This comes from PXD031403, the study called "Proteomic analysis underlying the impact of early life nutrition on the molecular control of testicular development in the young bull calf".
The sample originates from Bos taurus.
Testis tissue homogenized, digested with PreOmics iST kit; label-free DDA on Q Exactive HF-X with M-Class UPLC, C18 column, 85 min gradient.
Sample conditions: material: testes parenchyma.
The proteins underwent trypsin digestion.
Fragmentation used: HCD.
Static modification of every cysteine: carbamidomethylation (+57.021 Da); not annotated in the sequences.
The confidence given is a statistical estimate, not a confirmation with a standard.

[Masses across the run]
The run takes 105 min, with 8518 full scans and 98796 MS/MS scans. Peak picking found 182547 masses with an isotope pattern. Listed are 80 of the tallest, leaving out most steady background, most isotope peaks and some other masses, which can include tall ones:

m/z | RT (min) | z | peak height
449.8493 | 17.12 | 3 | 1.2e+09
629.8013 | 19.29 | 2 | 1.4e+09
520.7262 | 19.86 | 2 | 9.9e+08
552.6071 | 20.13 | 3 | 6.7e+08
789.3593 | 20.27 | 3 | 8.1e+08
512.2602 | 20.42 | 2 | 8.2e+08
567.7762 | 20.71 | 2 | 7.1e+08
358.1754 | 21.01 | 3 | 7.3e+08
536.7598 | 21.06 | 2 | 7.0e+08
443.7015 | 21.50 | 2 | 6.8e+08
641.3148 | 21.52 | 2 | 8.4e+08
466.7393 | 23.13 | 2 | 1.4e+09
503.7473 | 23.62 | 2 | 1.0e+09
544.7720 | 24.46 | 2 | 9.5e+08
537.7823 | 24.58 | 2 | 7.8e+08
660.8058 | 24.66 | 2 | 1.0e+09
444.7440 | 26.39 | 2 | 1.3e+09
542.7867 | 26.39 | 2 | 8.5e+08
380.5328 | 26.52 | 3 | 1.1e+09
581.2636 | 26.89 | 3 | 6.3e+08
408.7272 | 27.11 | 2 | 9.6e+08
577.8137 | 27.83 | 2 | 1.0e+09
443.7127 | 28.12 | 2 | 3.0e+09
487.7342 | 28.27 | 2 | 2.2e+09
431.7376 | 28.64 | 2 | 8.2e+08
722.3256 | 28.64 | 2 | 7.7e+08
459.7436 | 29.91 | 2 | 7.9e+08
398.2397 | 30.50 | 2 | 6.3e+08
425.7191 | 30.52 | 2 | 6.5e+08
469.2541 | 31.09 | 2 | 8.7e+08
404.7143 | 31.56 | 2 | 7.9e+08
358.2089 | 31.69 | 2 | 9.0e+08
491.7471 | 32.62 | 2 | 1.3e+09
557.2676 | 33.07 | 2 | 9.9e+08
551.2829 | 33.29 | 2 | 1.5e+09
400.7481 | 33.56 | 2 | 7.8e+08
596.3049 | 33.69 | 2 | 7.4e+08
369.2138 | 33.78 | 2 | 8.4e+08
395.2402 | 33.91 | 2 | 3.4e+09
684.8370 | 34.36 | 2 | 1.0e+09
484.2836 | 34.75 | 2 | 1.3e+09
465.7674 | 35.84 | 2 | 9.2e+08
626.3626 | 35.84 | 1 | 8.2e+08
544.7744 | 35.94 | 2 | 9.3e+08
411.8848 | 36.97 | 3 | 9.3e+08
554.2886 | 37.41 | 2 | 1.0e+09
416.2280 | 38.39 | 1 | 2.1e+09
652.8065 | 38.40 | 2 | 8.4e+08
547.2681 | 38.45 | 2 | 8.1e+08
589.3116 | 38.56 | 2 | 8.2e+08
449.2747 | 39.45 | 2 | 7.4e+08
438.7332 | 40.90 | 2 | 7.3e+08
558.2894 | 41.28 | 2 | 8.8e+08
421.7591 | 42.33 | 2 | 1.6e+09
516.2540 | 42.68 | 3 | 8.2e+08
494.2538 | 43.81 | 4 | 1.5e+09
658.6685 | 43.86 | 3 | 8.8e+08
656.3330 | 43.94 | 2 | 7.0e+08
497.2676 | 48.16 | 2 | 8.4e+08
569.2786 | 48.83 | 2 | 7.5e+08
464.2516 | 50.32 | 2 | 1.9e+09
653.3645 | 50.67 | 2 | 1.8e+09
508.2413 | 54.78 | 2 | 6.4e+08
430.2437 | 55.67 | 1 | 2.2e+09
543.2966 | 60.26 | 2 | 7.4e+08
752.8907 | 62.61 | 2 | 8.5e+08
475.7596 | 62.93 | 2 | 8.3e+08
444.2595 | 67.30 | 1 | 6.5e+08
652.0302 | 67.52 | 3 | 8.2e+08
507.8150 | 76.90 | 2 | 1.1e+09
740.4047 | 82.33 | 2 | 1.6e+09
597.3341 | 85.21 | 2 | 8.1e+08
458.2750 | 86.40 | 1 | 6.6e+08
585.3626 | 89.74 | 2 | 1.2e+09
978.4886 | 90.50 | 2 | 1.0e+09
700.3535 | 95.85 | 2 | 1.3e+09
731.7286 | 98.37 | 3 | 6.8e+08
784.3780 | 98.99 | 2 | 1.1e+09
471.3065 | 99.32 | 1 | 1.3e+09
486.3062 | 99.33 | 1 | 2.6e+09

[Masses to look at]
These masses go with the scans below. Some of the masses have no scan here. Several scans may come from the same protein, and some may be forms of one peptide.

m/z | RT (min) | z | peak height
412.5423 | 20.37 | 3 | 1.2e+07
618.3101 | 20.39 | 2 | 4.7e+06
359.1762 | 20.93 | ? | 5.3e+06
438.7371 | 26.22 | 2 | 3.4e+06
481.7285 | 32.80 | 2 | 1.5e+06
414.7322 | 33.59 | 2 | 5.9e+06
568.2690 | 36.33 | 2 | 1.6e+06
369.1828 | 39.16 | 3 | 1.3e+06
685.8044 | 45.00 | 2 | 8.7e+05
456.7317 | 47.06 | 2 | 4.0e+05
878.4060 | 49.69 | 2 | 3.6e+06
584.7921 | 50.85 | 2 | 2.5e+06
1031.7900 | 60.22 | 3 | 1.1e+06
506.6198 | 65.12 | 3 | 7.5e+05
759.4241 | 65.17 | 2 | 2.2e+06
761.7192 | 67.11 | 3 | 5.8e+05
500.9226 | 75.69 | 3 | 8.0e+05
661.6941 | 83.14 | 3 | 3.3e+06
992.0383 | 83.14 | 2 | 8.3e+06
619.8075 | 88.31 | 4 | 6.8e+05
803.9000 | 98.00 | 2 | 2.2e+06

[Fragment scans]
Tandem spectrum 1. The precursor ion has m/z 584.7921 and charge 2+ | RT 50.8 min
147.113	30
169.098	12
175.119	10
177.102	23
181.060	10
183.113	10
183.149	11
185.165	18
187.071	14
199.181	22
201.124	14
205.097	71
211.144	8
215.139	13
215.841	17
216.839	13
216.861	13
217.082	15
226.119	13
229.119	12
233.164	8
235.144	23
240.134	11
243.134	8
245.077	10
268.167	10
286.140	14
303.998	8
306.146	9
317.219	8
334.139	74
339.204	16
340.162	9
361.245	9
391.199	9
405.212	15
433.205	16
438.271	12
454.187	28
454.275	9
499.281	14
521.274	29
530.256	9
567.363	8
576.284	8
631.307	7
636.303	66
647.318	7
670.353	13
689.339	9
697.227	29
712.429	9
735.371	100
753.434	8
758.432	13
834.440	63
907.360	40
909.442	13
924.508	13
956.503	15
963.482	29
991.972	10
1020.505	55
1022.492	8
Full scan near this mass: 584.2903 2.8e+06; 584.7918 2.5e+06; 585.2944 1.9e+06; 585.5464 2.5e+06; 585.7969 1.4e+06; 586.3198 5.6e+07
Fragment assignments: y1 +K (147.113) | y3 +AV (317.219) | y4 +H (454.275) | y5 +L (567.363) | y6 +W (753.434) | y8 +GN (924.508) | b2 +DE (245.077) | a2 (217.082) | prec-NH3++ (576.284)
Matches:
1. DEGNWLHAVK | 90%

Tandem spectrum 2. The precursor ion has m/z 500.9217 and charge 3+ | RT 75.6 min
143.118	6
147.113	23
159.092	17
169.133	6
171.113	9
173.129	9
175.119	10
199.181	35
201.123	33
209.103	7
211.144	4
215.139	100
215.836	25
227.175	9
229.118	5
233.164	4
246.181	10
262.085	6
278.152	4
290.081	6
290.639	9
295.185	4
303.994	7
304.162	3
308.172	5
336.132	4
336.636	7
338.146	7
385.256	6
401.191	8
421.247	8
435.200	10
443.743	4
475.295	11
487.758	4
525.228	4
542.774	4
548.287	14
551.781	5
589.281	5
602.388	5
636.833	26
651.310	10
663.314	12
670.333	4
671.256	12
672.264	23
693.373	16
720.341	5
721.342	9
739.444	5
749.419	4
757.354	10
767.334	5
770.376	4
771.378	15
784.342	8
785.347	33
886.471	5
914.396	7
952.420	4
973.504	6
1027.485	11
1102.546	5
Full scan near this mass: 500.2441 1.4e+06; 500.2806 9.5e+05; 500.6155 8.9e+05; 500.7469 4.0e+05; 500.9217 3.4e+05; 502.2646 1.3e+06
Fragment assignments: y1 +K (147.113) | y5 (602.388) | y6 +H (739.444) | y8++ +PL (475.295) | b2 +CE (290.081) | a2 (262.085)
Matches:
1. CEFDPLHTQLLK | 90%
Looks chimeric with: HGIVEDWDLMER (3+, m/z 500.57): y1 (175.119) | y2 (304.162) | b3 (308.172) | y3 (435.200) | y4 (548.287) | b6 (651.310) | y5 (663.314) | b8 (952.420)

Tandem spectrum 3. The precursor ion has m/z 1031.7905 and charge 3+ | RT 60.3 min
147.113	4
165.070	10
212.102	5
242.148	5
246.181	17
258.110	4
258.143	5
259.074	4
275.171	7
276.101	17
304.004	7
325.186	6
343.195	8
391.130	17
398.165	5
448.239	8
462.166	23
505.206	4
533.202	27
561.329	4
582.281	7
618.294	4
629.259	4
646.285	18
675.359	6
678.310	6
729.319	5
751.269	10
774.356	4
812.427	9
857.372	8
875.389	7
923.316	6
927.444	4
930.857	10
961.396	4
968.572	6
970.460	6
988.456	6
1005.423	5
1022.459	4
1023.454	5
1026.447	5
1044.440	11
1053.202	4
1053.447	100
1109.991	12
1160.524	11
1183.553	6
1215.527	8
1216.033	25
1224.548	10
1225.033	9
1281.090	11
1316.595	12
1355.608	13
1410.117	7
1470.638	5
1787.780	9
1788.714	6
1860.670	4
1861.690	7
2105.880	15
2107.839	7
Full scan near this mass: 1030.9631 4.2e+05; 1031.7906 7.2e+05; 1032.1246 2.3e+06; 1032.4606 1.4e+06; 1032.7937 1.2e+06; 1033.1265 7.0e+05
Fragment assignments: y1 +K (147.113) | y2 +V (246.181) | y4 +SD (448.239) | y5 +L (561.329) | y6 +N (675.359) | y7 +H (812.427) | y8 +D (927.444) | y10 +QQ (1183.553) | y12 +GD (1355.608) | y12++ (678.310) | y13 +D (1470.638) | y17++ (961.396) | y19 +PS (2105.880) | y19++ (1053.447) | y20++ +I (1109.991) | y21++ +T (1160.524) | y22++ +Q (1224.548) | y23++ +I (1281.090) | y24++ +A (1316.595) | b2 +M(ox)Q (276.101) | b3 +D (391.130) | b4 +A (462.166) | b5 +A (533.202) | b6 +I (646.285) | b7 +Q (774.356) | b8 +T (875.389) | y3-H2O (343.195) | y19-H2O++ (1044.440) | y22-H2O++ (1215.527) | y22-NH3++ (1216.033) | b2-CH4SO (212.102) | b2-NH3 (259.074) | b4-CH4SO (398.165) | b6-NH3 (629.259) | b8-H2O (857.372) | b9-H2O (970.460) | a5 (505.206) | a6 (618.294) | internal-IQ (242.148) | internal-DAA (258.110)
Matches:
1. M(ox)QDAAIQTIPSCGSFDGDQQDHNLSDVK | 99%

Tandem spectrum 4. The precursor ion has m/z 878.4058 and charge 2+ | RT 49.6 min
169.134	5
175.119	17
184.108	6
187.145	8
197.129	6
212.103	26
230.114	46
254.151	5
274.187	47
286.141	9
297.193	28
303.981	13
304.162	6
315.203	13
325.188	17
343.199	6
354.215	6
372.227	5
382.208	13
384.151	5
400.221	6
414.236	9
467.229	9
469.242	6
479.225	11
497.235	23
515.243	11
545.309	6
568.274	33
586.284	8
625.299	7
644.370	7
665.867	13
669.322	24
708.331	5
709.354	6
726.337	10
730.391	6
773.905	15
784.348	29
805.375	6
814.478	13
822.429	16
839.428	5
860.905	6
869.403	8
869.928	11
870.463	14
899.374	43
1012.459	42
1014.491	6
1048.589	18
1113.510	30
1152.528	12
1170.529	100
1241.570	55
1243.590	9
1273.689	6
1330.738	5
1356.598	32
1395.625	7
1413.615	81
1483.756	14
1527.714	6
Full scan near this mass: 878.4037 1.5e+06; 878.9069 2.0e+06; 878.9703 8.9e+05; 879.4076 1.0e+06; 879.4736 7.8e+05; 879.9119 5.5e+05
Fragment assignments: y1 +R (175.119) | y2 +E (304.162) | y3 +Y (467.229) | y4 +T (568.274) | y5 +T (669.322) | y6 +D (784.348) | y7 +D (899.374) | y8 +L (1012.459) | y9 +T (1113.510) | y10 +G (1170.529) | y11 +A (1241.570) | y12 +D (1356.598) | y13 +G (1413.615) | b3 +AGT (230.114) | b4 +L (343.199) | b5 +G (400.221) | b6 +D (515.243) | b7 +A (586.284) | y10-H2O (1152.528) | y15-H2O++ (805.375) | b3-H2O (212.103) | b4-H2O (325.188) | b5-H2O (382.208) | b6-H2O (497.235) | b8-H2O (625.299) | b9-H2O (726.337) | b10-H2O (839.428) | a4 (315.203) | a5 (372.227) | prec-H2O++ (869.403) | internal-LGD (286.141)
Matches:
1. AGTLGDAGTLDDTTYER | 99%

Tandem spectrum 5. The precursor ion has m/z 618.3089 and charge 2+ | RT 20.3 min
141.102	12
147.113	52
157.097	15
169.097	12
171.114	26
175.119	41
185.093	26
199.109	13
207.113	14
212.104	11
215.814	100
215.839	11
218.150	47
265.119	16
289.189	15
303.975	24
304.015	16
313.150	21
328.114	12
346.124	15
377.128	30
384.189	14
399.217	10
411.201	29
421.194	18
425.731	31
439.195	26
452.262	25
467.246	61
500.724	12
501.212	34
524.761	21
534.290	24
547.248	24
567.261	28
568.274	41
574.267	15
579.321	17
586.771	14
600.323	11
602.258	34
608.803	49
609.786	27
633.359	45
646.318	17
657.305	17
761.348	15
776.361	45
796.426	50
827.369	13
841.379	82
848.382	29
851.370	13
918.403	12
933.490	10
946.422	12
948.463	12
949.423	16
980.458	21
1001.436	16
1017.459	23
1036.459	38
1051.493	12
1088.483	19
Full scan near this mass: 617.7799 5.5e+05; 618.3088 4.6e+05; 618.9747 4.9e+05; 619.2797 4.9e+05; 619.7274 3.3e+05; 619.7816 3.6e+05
Fragment assignments: y1 +K (147.113) | y2 +A (218.150) | y3 +A (289.189) | y6 +SSA (534.290) | y7 +V (633.359) | y8 +Y (796.426) | y9 +H (933.490) | y9++ (467.246) | y10++ +D (524.761) | y11++ +S (568.274) | b4 (439.195) | b5 +Y (602.258) | b9 (946.422) | b10 +A (1017.459) | b2-H2O (169.097) | a4 (411.201) | a5 (574.267) | prec-H2O++ (608.803)
Matches:
1. VSDHYVSSAAAK picked at isotope +1 | 99%

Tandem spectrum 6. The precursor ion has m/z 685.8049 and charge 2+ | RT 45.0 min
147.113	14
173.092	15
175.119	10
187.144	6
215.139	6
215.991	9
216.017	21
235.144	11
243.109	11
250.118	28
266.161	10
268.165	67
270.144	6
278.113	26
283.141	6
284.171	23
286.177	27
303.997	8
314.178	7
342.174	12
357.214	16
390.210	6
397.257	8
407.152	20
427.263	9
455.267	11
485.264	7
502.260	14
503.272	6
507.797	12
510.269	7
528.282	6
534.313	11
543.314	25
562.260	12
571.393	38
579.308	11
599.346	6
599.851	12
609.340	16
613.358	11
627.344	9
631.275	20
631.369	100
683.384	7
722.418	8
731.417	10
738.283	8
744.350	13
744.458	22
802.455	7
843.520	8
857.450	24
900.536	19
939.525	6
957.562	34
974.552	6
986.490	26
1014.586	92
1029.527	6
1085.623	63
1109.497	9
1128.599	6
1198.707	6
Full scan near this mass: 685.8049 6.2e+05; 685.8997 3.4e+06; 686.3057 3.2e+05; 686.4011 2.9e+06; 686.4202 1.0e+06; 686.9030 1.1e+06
Fragment assignments: no ion series assigned
Matches: not identified

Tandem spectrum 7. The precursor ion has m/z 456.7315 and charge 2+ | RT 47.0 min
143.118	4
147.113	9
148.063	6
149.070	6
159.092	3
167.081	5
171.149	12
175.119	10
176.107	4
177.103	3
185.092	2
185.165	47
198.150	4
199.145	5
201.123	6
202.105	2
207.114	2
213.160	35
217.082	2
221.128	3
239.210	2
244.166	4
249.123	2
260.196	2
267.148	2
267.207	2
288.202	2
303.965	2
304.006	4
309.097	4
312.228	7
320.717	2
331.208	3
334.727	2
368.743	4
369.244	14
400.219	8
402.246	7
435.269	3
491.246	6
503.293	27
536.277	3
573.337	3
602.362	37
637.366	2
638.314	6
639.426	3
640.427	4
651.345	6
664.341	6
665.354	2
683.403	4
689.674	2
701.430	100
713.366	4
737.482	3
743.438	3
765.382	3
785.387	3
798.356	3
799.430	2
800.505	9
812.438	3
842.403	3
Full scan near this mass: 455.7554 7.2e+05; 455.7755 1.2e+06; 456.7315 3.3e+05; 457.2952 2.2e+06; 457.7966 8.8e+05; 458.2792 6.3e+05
Fragment assignments: y1 +R (175.119) | y4 +DVF (536.277) | y5 +Q (664.341) | y6 +T (765.382) | b2 +FT (249.123) | a2 (221.128)
Matches:
1. FTQDVFR | 85%

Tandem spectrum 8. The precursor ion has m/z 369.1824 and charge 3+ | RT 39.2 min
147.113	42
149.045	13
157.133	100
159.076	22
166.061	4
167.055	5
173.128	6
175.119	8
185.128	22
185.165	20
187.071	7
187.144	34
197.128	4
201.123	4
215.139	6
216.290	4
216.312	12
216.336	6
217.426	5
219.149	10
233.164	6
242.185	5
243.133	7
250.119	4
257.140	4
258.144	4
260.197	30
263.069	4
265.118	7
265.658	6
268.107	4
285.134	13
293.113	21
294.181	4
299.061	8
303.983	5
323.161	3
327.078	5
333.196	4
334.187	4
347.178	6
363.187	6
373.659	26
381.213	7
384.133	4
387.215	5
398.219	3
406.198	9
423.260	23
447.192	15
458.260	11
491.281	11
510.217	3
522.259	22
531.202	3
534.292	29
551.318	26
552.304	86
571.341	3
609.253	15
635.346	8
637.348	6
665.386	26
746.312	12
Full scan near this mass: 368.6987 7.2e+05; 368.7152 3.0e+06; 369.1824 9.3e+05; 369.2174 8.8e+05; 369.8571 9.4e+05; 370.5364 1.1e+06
Fragment assignments: y1 +K (147.113) | y3 +SE (363.187) | y5 +MD (609.253) | y6 +H (746.312) | y6++ (373.659) | y7++ +F (447.192) | y2-H2O (258.144) | a2 (185.165)
Matches:
1. VIFHMDSEK | 99%

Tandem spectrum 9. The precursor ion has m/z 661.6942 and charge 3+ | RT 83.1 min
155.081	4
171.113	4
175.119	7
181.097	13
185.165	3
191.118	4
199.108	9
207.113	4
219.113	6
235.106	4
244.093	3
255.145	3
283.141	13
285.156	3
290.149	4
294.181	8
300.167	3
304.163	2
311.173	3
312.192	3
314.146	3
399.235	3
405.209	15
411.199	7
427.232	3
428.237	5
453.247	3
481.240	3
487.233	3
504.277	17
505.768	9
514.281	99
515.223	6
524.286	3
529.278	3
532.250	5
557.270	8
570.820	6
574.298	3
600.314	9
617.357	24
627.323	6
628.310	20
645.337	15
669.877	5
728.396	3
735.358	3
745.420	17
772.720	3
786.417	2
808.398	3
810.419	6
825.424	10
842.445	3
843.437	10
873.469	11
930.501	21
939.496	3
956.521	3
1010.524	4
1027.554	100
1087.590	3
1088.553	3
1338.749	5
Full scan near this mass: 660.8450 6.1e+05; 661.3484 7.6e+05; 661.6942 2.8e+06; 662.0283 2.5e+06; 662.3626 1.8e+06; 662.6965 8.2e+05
Fragment assignments: y1 +R (175.119) | y2 +E (304.163) | y3 +T (405.209) | y4 +V (504.277) | y5 +L (617.357) | y6 +Q (745.420) | y8 +GQ (930.501) | y9 +P (1027.554) | y9++ (514.281) | y10++ +I (570.820) | y12 +PT (1338.749) | y12++ (669.877) | b2 +FA (219.113) | b3 +A (290.149) | b6 +ANG (532.250) | b7 +I (645.337) | b9 +PT (843.437) | b10 +I (956.521) | y6-NH3 (728.396) | y7-H2O++ (428.237) | y9-NH3 (1010.524) | y9-NH3++ (505.768) | b6-NH3 (515.223) | b7-H2O (627.323) | b7-NH3 (628.310) | b9-H2O (825.424) | b10-NH3 (939.496) | a2 (191.118) | internal-PG (155.081) | internal-GI (171.113) | internal-PT-H2O (181.097) | internal-PT (199.108) | internal-PGQ (283.141) | internal-NGI (285.156) | internal-IPT-H2O (294.181) | internal-IPT (312.192) | internal-GQQ (314.146) | internal-PGQQ (411.199) | internal-GQQL (427.232) | internal-PGQQL (524.286)
Matches:
1. FAAANGIPTIPGQQLVTER | 99%

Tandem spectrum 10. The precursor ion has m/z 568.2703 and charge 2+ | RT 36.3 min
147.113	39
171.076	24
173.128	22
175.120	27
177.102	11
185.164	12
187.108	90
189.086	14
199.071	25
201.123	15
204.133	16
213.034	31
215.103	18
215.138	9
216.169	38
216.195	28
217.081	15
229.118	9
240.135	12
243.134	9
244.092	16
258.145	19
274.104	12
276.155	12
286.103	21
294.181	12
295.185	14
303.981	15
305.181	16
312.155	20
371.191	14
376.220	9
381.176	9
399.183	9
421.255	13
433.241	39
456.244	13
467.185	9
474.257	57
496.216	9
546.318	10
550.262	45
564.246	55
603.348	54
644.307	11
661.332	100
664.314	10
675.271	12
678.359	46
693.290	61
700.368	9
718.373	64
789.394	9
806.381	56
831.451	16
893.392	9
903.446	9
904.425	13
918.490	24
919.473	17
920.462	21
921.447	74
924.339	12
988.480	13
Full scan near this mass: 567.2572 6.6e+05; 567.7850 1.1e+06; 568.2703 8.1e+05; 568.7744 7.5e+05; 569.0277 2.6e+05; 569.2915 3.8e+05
Fragment assignments: y1 +K (147.113) | y2 +E (276.155) | y5 +GCA (564.246) | y6 +E (693.290) | y7 +L (806.381) | y8 +L (919.473) | b2 +ES (217.081) | y2-H2O (258.145) | y6-H2O (675.271) | y9-H2O (988.480) | b2-H2O (199.071) | b3-H2O (312.155) | a2 (189.086)
Matches:
1. ESLLEGCAEK | 99%
Looks chimeric with: ESSLDGLGATGK (2+, m/z 567.79): y2 (204.133) | y3 (305.181) | y4 (376.220) | y5 (433.241) | y7 (603.348) | y8 (718.373) | y10 (918.490)

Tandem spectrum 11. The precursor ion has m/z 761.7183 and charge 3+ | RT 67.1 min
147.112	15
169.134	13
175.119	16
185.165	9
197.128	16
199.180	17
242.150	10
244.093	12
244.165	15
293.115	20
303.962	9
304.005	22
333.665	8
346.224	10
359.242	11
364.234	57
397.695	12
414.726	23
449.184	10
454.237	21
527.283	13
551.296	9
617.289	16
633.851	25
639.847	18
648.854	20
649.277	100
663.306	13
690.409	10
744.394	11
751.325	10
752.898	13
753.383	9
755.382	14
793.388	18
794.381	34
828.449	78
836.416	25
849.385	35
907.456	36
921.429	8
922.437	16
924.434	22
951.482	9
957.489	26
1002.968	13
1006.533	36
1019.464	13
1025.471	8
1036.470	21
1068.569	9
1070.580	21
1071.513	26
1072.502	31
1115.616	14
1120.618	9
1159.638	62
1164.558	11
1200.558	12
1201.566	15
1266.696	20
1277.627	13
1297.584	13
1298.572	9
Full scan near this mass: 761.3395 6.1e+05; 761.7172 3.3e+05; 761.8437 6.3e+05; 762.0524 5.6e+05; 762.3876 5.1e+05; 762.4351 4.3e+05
Fragment assignments: y1 +R (175.119) | y3 +AL (359.242) | y7 (793.388) | y8 +E (922.437) | y9 +N (1036.470) | y11 +LQ (1277.627) | b5 (551.296) | b6++ +D (333.665) | b7 +Q (794.381) | b7++ (397.695) | b8 +L (907.456) | b8++ (454.237) | b9 +V (1006.533) | y9-NH3 (1019.464)
Matches:
1. HSVQVDQLVLQNESM(ox)EAALR | 99%

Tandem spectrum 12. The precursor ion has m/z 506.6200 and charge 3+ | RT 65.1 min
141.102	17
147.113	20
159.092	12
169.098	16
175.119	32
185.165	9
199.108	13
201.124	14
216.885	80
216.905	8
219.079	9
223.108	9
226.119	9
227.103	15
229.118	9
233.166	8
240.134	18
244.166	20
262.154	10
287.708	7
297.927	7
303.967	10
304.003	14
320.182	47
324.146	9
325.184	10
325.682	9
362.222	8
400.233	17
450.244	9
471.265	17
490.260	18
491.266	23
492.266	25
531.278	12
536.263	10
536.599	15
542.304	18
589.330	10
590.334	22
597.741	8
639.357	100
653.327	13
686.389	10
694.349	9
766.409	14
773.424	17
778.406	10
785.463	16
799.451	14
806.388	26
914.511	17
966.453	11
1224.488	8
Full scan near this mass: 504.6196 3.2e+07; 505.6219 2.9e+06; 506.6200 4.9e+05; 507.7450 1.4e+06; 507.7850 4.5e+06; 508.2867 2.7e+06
Fragment assignments: y1 +R (175.119) | y4 +PAG (400.233) | y5 +A (471.265) | y6 +A (542.304) | y7 +P (639.357) | y7++ (320.182) | b7 (653.327) | b8 +L (766.409) | internal-PAG (226.119) | internal-APA (240.134)
Matches:
1. VQDAPAALLPAAPAGR | 90%

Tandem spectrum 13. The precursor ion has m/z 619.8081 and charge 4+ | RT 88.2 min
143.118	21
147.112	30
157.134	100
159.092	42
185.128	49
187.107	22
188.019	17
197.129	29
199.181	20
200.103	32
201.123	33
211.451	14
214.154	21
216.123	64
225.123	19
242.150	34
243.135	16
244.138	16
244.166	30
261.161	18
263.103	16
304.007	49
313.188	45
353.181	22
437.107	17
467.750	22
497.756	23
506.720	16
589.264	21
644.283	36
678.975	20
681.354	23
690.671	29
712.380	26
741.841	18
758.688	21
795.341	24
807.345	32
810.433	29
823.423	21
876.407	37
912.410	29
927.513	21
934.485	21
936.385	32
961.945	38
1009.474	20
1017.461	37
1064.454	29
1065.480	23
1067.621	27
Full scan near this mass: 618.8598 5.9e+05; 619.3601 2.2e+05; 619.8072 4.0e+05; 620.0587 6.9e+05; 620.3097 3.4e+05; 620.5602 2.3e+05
Fragment assignments: y1 +K (147.112) | y5 (644.283) | y6 +Y (807.345) | y7 +E (936.385) | y8 +Q (1064.454) | y14++ (912.410) | y15++ +V (961.945) | b2 +LA (185.128) | b3 +Q (313.188) | y16-NH3++ (1017.461) | a2 (157.134)
Matches:
1. LAQLQVAYHQLFQEYDNHMK | 90%

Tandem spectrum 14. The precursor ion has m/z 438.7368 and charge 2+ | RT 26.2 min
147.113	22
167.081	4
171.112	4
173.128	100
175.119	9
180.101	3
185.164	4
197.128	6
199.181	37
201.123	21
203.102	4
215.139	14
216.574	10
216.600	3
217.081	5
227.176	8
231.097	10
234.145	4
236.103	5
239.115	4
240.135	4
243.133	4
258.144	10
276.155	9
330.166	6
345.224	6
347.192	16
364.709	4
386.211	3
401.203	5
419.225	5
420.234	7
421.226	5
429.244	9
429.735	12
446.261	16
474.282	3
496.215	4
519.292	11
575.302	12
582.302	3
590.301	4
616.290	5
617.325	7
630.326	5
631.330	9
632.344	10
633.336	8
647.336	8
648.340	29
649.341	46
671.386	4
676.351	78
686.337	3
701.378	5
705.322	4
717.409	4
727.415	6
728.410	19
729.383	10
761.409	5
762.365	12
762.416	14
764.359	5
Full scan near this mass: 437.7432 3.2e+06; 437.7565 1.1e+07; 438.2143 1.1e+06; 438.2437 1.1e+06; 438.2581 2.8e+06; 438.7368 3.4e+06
Fragment assignments: y1 +K (147.113) | y2 +E (276.155) | y3 +A (347.192) | y4 +V (446.261) | y5 +E (575.302) | y6 +T (676.351) | b2 +SL (201.123) | y2-H2O (258.144) | y3-NH3 (330.166) | y7-H2O++ (386.211) | a2 (173.128) | prec-H2O++ (429.735) | internal-VA (171.112) | internal-LT-H2O (197.128) | internal-TE-CO (203.102) | internal-LT (215.139) | internal-TE (231.097) | internal-TEVA (401.203)
Matches:
1. SLTEVAEK | 99%

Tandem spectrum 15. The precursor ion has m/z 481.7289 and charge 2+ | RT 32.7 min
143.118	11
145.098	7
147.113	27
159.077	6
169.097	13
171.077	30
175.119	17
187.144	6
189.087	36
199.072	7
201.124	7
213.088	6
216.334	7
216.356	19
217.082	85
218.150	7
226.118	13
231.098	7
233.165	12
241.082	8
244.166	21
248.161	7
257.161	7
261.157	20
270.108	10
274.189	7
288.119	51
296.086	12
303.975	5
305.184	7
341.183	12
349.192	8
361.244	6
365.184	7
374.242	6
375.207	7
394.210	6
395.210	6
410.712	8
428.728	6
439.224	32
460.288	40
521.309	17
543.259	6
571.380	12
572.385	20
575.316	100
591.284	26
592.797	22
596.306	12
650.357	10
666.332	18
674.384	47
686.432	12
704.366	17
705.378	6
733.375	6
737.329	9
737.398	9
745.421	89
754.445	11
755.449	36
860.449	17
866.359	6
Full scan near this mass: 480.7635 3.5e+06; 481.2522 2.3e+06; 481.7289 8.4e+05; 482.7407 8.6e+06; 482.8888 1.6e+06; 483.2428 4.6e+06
Fragment assignments: y1 +K (147.113) | y2 +P (244.166) | y3 +M (375.207) | y5 +SE (591.284) | y6 +L (704.366) | b2-H2O (241.082) | a2 (231.098)
Matches:
1. EELSEMPK | 90%
Looks chimeric with: TDAVDSVVR (2+, m/z 481.25): y1 (175.119) | b2 (217.082) | y2 (274.189) | b3 (288.119) | y4 (460.288) | y5 (575.316) | y6 (674.384) | y7 (745.421) | y8 (860.449)

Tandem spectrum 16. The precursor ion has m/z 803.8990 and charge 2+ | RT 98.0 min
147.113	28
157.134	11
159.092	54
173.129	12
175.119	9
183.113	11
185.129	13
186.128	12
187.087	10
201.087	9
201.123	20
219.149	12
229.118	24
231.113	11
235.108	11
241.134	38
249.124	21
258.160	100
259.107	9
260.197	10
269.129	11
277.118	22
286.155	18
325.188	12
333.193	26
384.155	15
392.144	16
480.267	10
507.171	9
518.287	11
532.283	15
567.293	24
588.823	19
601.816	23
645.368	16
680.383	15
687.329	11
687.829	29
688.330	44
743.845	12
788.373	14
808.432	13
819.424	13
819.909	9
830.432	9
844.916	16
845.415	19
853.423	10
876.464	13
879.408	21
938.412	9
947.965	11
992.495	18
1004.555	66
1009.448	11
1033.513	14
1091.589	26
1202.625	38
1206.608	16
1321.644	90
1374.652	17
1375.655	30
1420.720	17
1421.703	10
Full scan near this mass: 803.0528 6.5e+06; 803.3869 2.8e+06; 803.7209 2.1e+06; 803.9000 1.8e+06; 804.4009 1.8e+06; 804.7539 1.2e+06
Fragment assignments: y1 +K (147.113) | y2 +W (333.193) | y3 +F (480.267) | y4 +S (567.293) | y5 +L (680.383) | y6 +Q (808.432) | y8 +PV (1004.555) | y9 +S (1091.589) | y10 +D (1206.608) | y11 +D (1321.644) | y12 +V (1420.720) | b2 +WV (286.155) | a2 (258.160) | internal-PVQ (325.188) | immonium W (159.092)
Matches:
1. WVDDSPVQLSFWK | 99%

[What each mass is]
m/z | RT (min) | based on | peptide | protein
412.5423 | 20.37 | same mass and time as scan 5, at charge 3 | VSDHYVSSAAAK picked at isotope +1 | COBLL1
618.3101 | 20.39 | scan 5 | VSDHYVSSAAAK picked at isotope +1 | COBLL1
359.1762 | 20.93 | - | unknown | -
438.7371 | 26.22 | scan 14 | SLTEVAEK | CD209
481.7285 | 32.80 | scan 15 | EELSEMPK | COBLL1
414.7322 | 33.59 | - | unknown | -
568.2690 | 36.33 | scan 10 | ESLLEGCAEK | TTC33
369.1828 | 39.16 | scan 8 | VIFHMDSEK | C7
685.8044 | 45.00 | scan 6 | unknown | -
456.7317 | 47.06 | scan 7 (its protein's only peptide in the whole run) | FTQDVFR | CDH3 (rests on one peptide)
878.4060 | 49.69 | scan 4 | AGTLGDAGTLDDTTYER | FXN
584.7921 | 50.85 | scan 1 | DEGNWLHAVK | TTC33
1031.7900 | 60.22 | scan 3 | M(ox)QDAAIQTIPSCGSFDGDQQDHNLSDVK | COBLL1
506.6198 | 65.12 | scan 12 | VQDAPAALLPAAPAGR | COBLL1
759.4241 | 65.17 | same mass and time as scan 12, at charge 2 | VQDAPAALLPAAPAGR | COBLL1
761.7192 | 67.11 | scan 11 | HSVQVDQLVLQNESM(ox)EAALR | IKBKG
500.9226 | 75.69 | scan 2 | CEFDPLHTQLLK | COBLL1
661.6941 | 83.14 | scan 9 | FAAANGIPTIPGQQLVTER | ASRGL1
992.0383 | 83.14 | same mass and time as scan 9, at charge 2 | FAAANGIPTIPGQQLVTER | ASRGL1
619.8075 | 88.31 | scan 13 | LAQLQVAYHQLFQEYDNHMK | IKBKG
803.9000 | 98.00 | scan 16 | WVDDSPVQLSFWK | CD209

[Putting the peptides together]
- Scans 1 and 10: 2 peptides of Tetratricopeptide repeat domain 33 (TTC33, A0ABI0P5Q1). These scans cover residues 36-45 and 49-58 of its 262 residues.
- Scans 2, 3, 5, 12 and 15: 5 peptides of Cordon-bleu WH2 repeat protein like 1 (COBLL1, A0A3Q1NNE9). These scans cover residues 28-43, 208-219, 502-509, 678-705 and 953-964 of its 1213 residues.
- Scans 11 and 13: 2 peptides of NF-kappa-B essential modulator (IKBKG, Q95KU9). These scans cover residues 195-214 and 227-246 of its 419 residues.
- Scans 14 and 16: 2 peptides of CD209 molecule (CD209, C0IP18). These scans cover residues 97-104 and 204-216 of its 259 residues.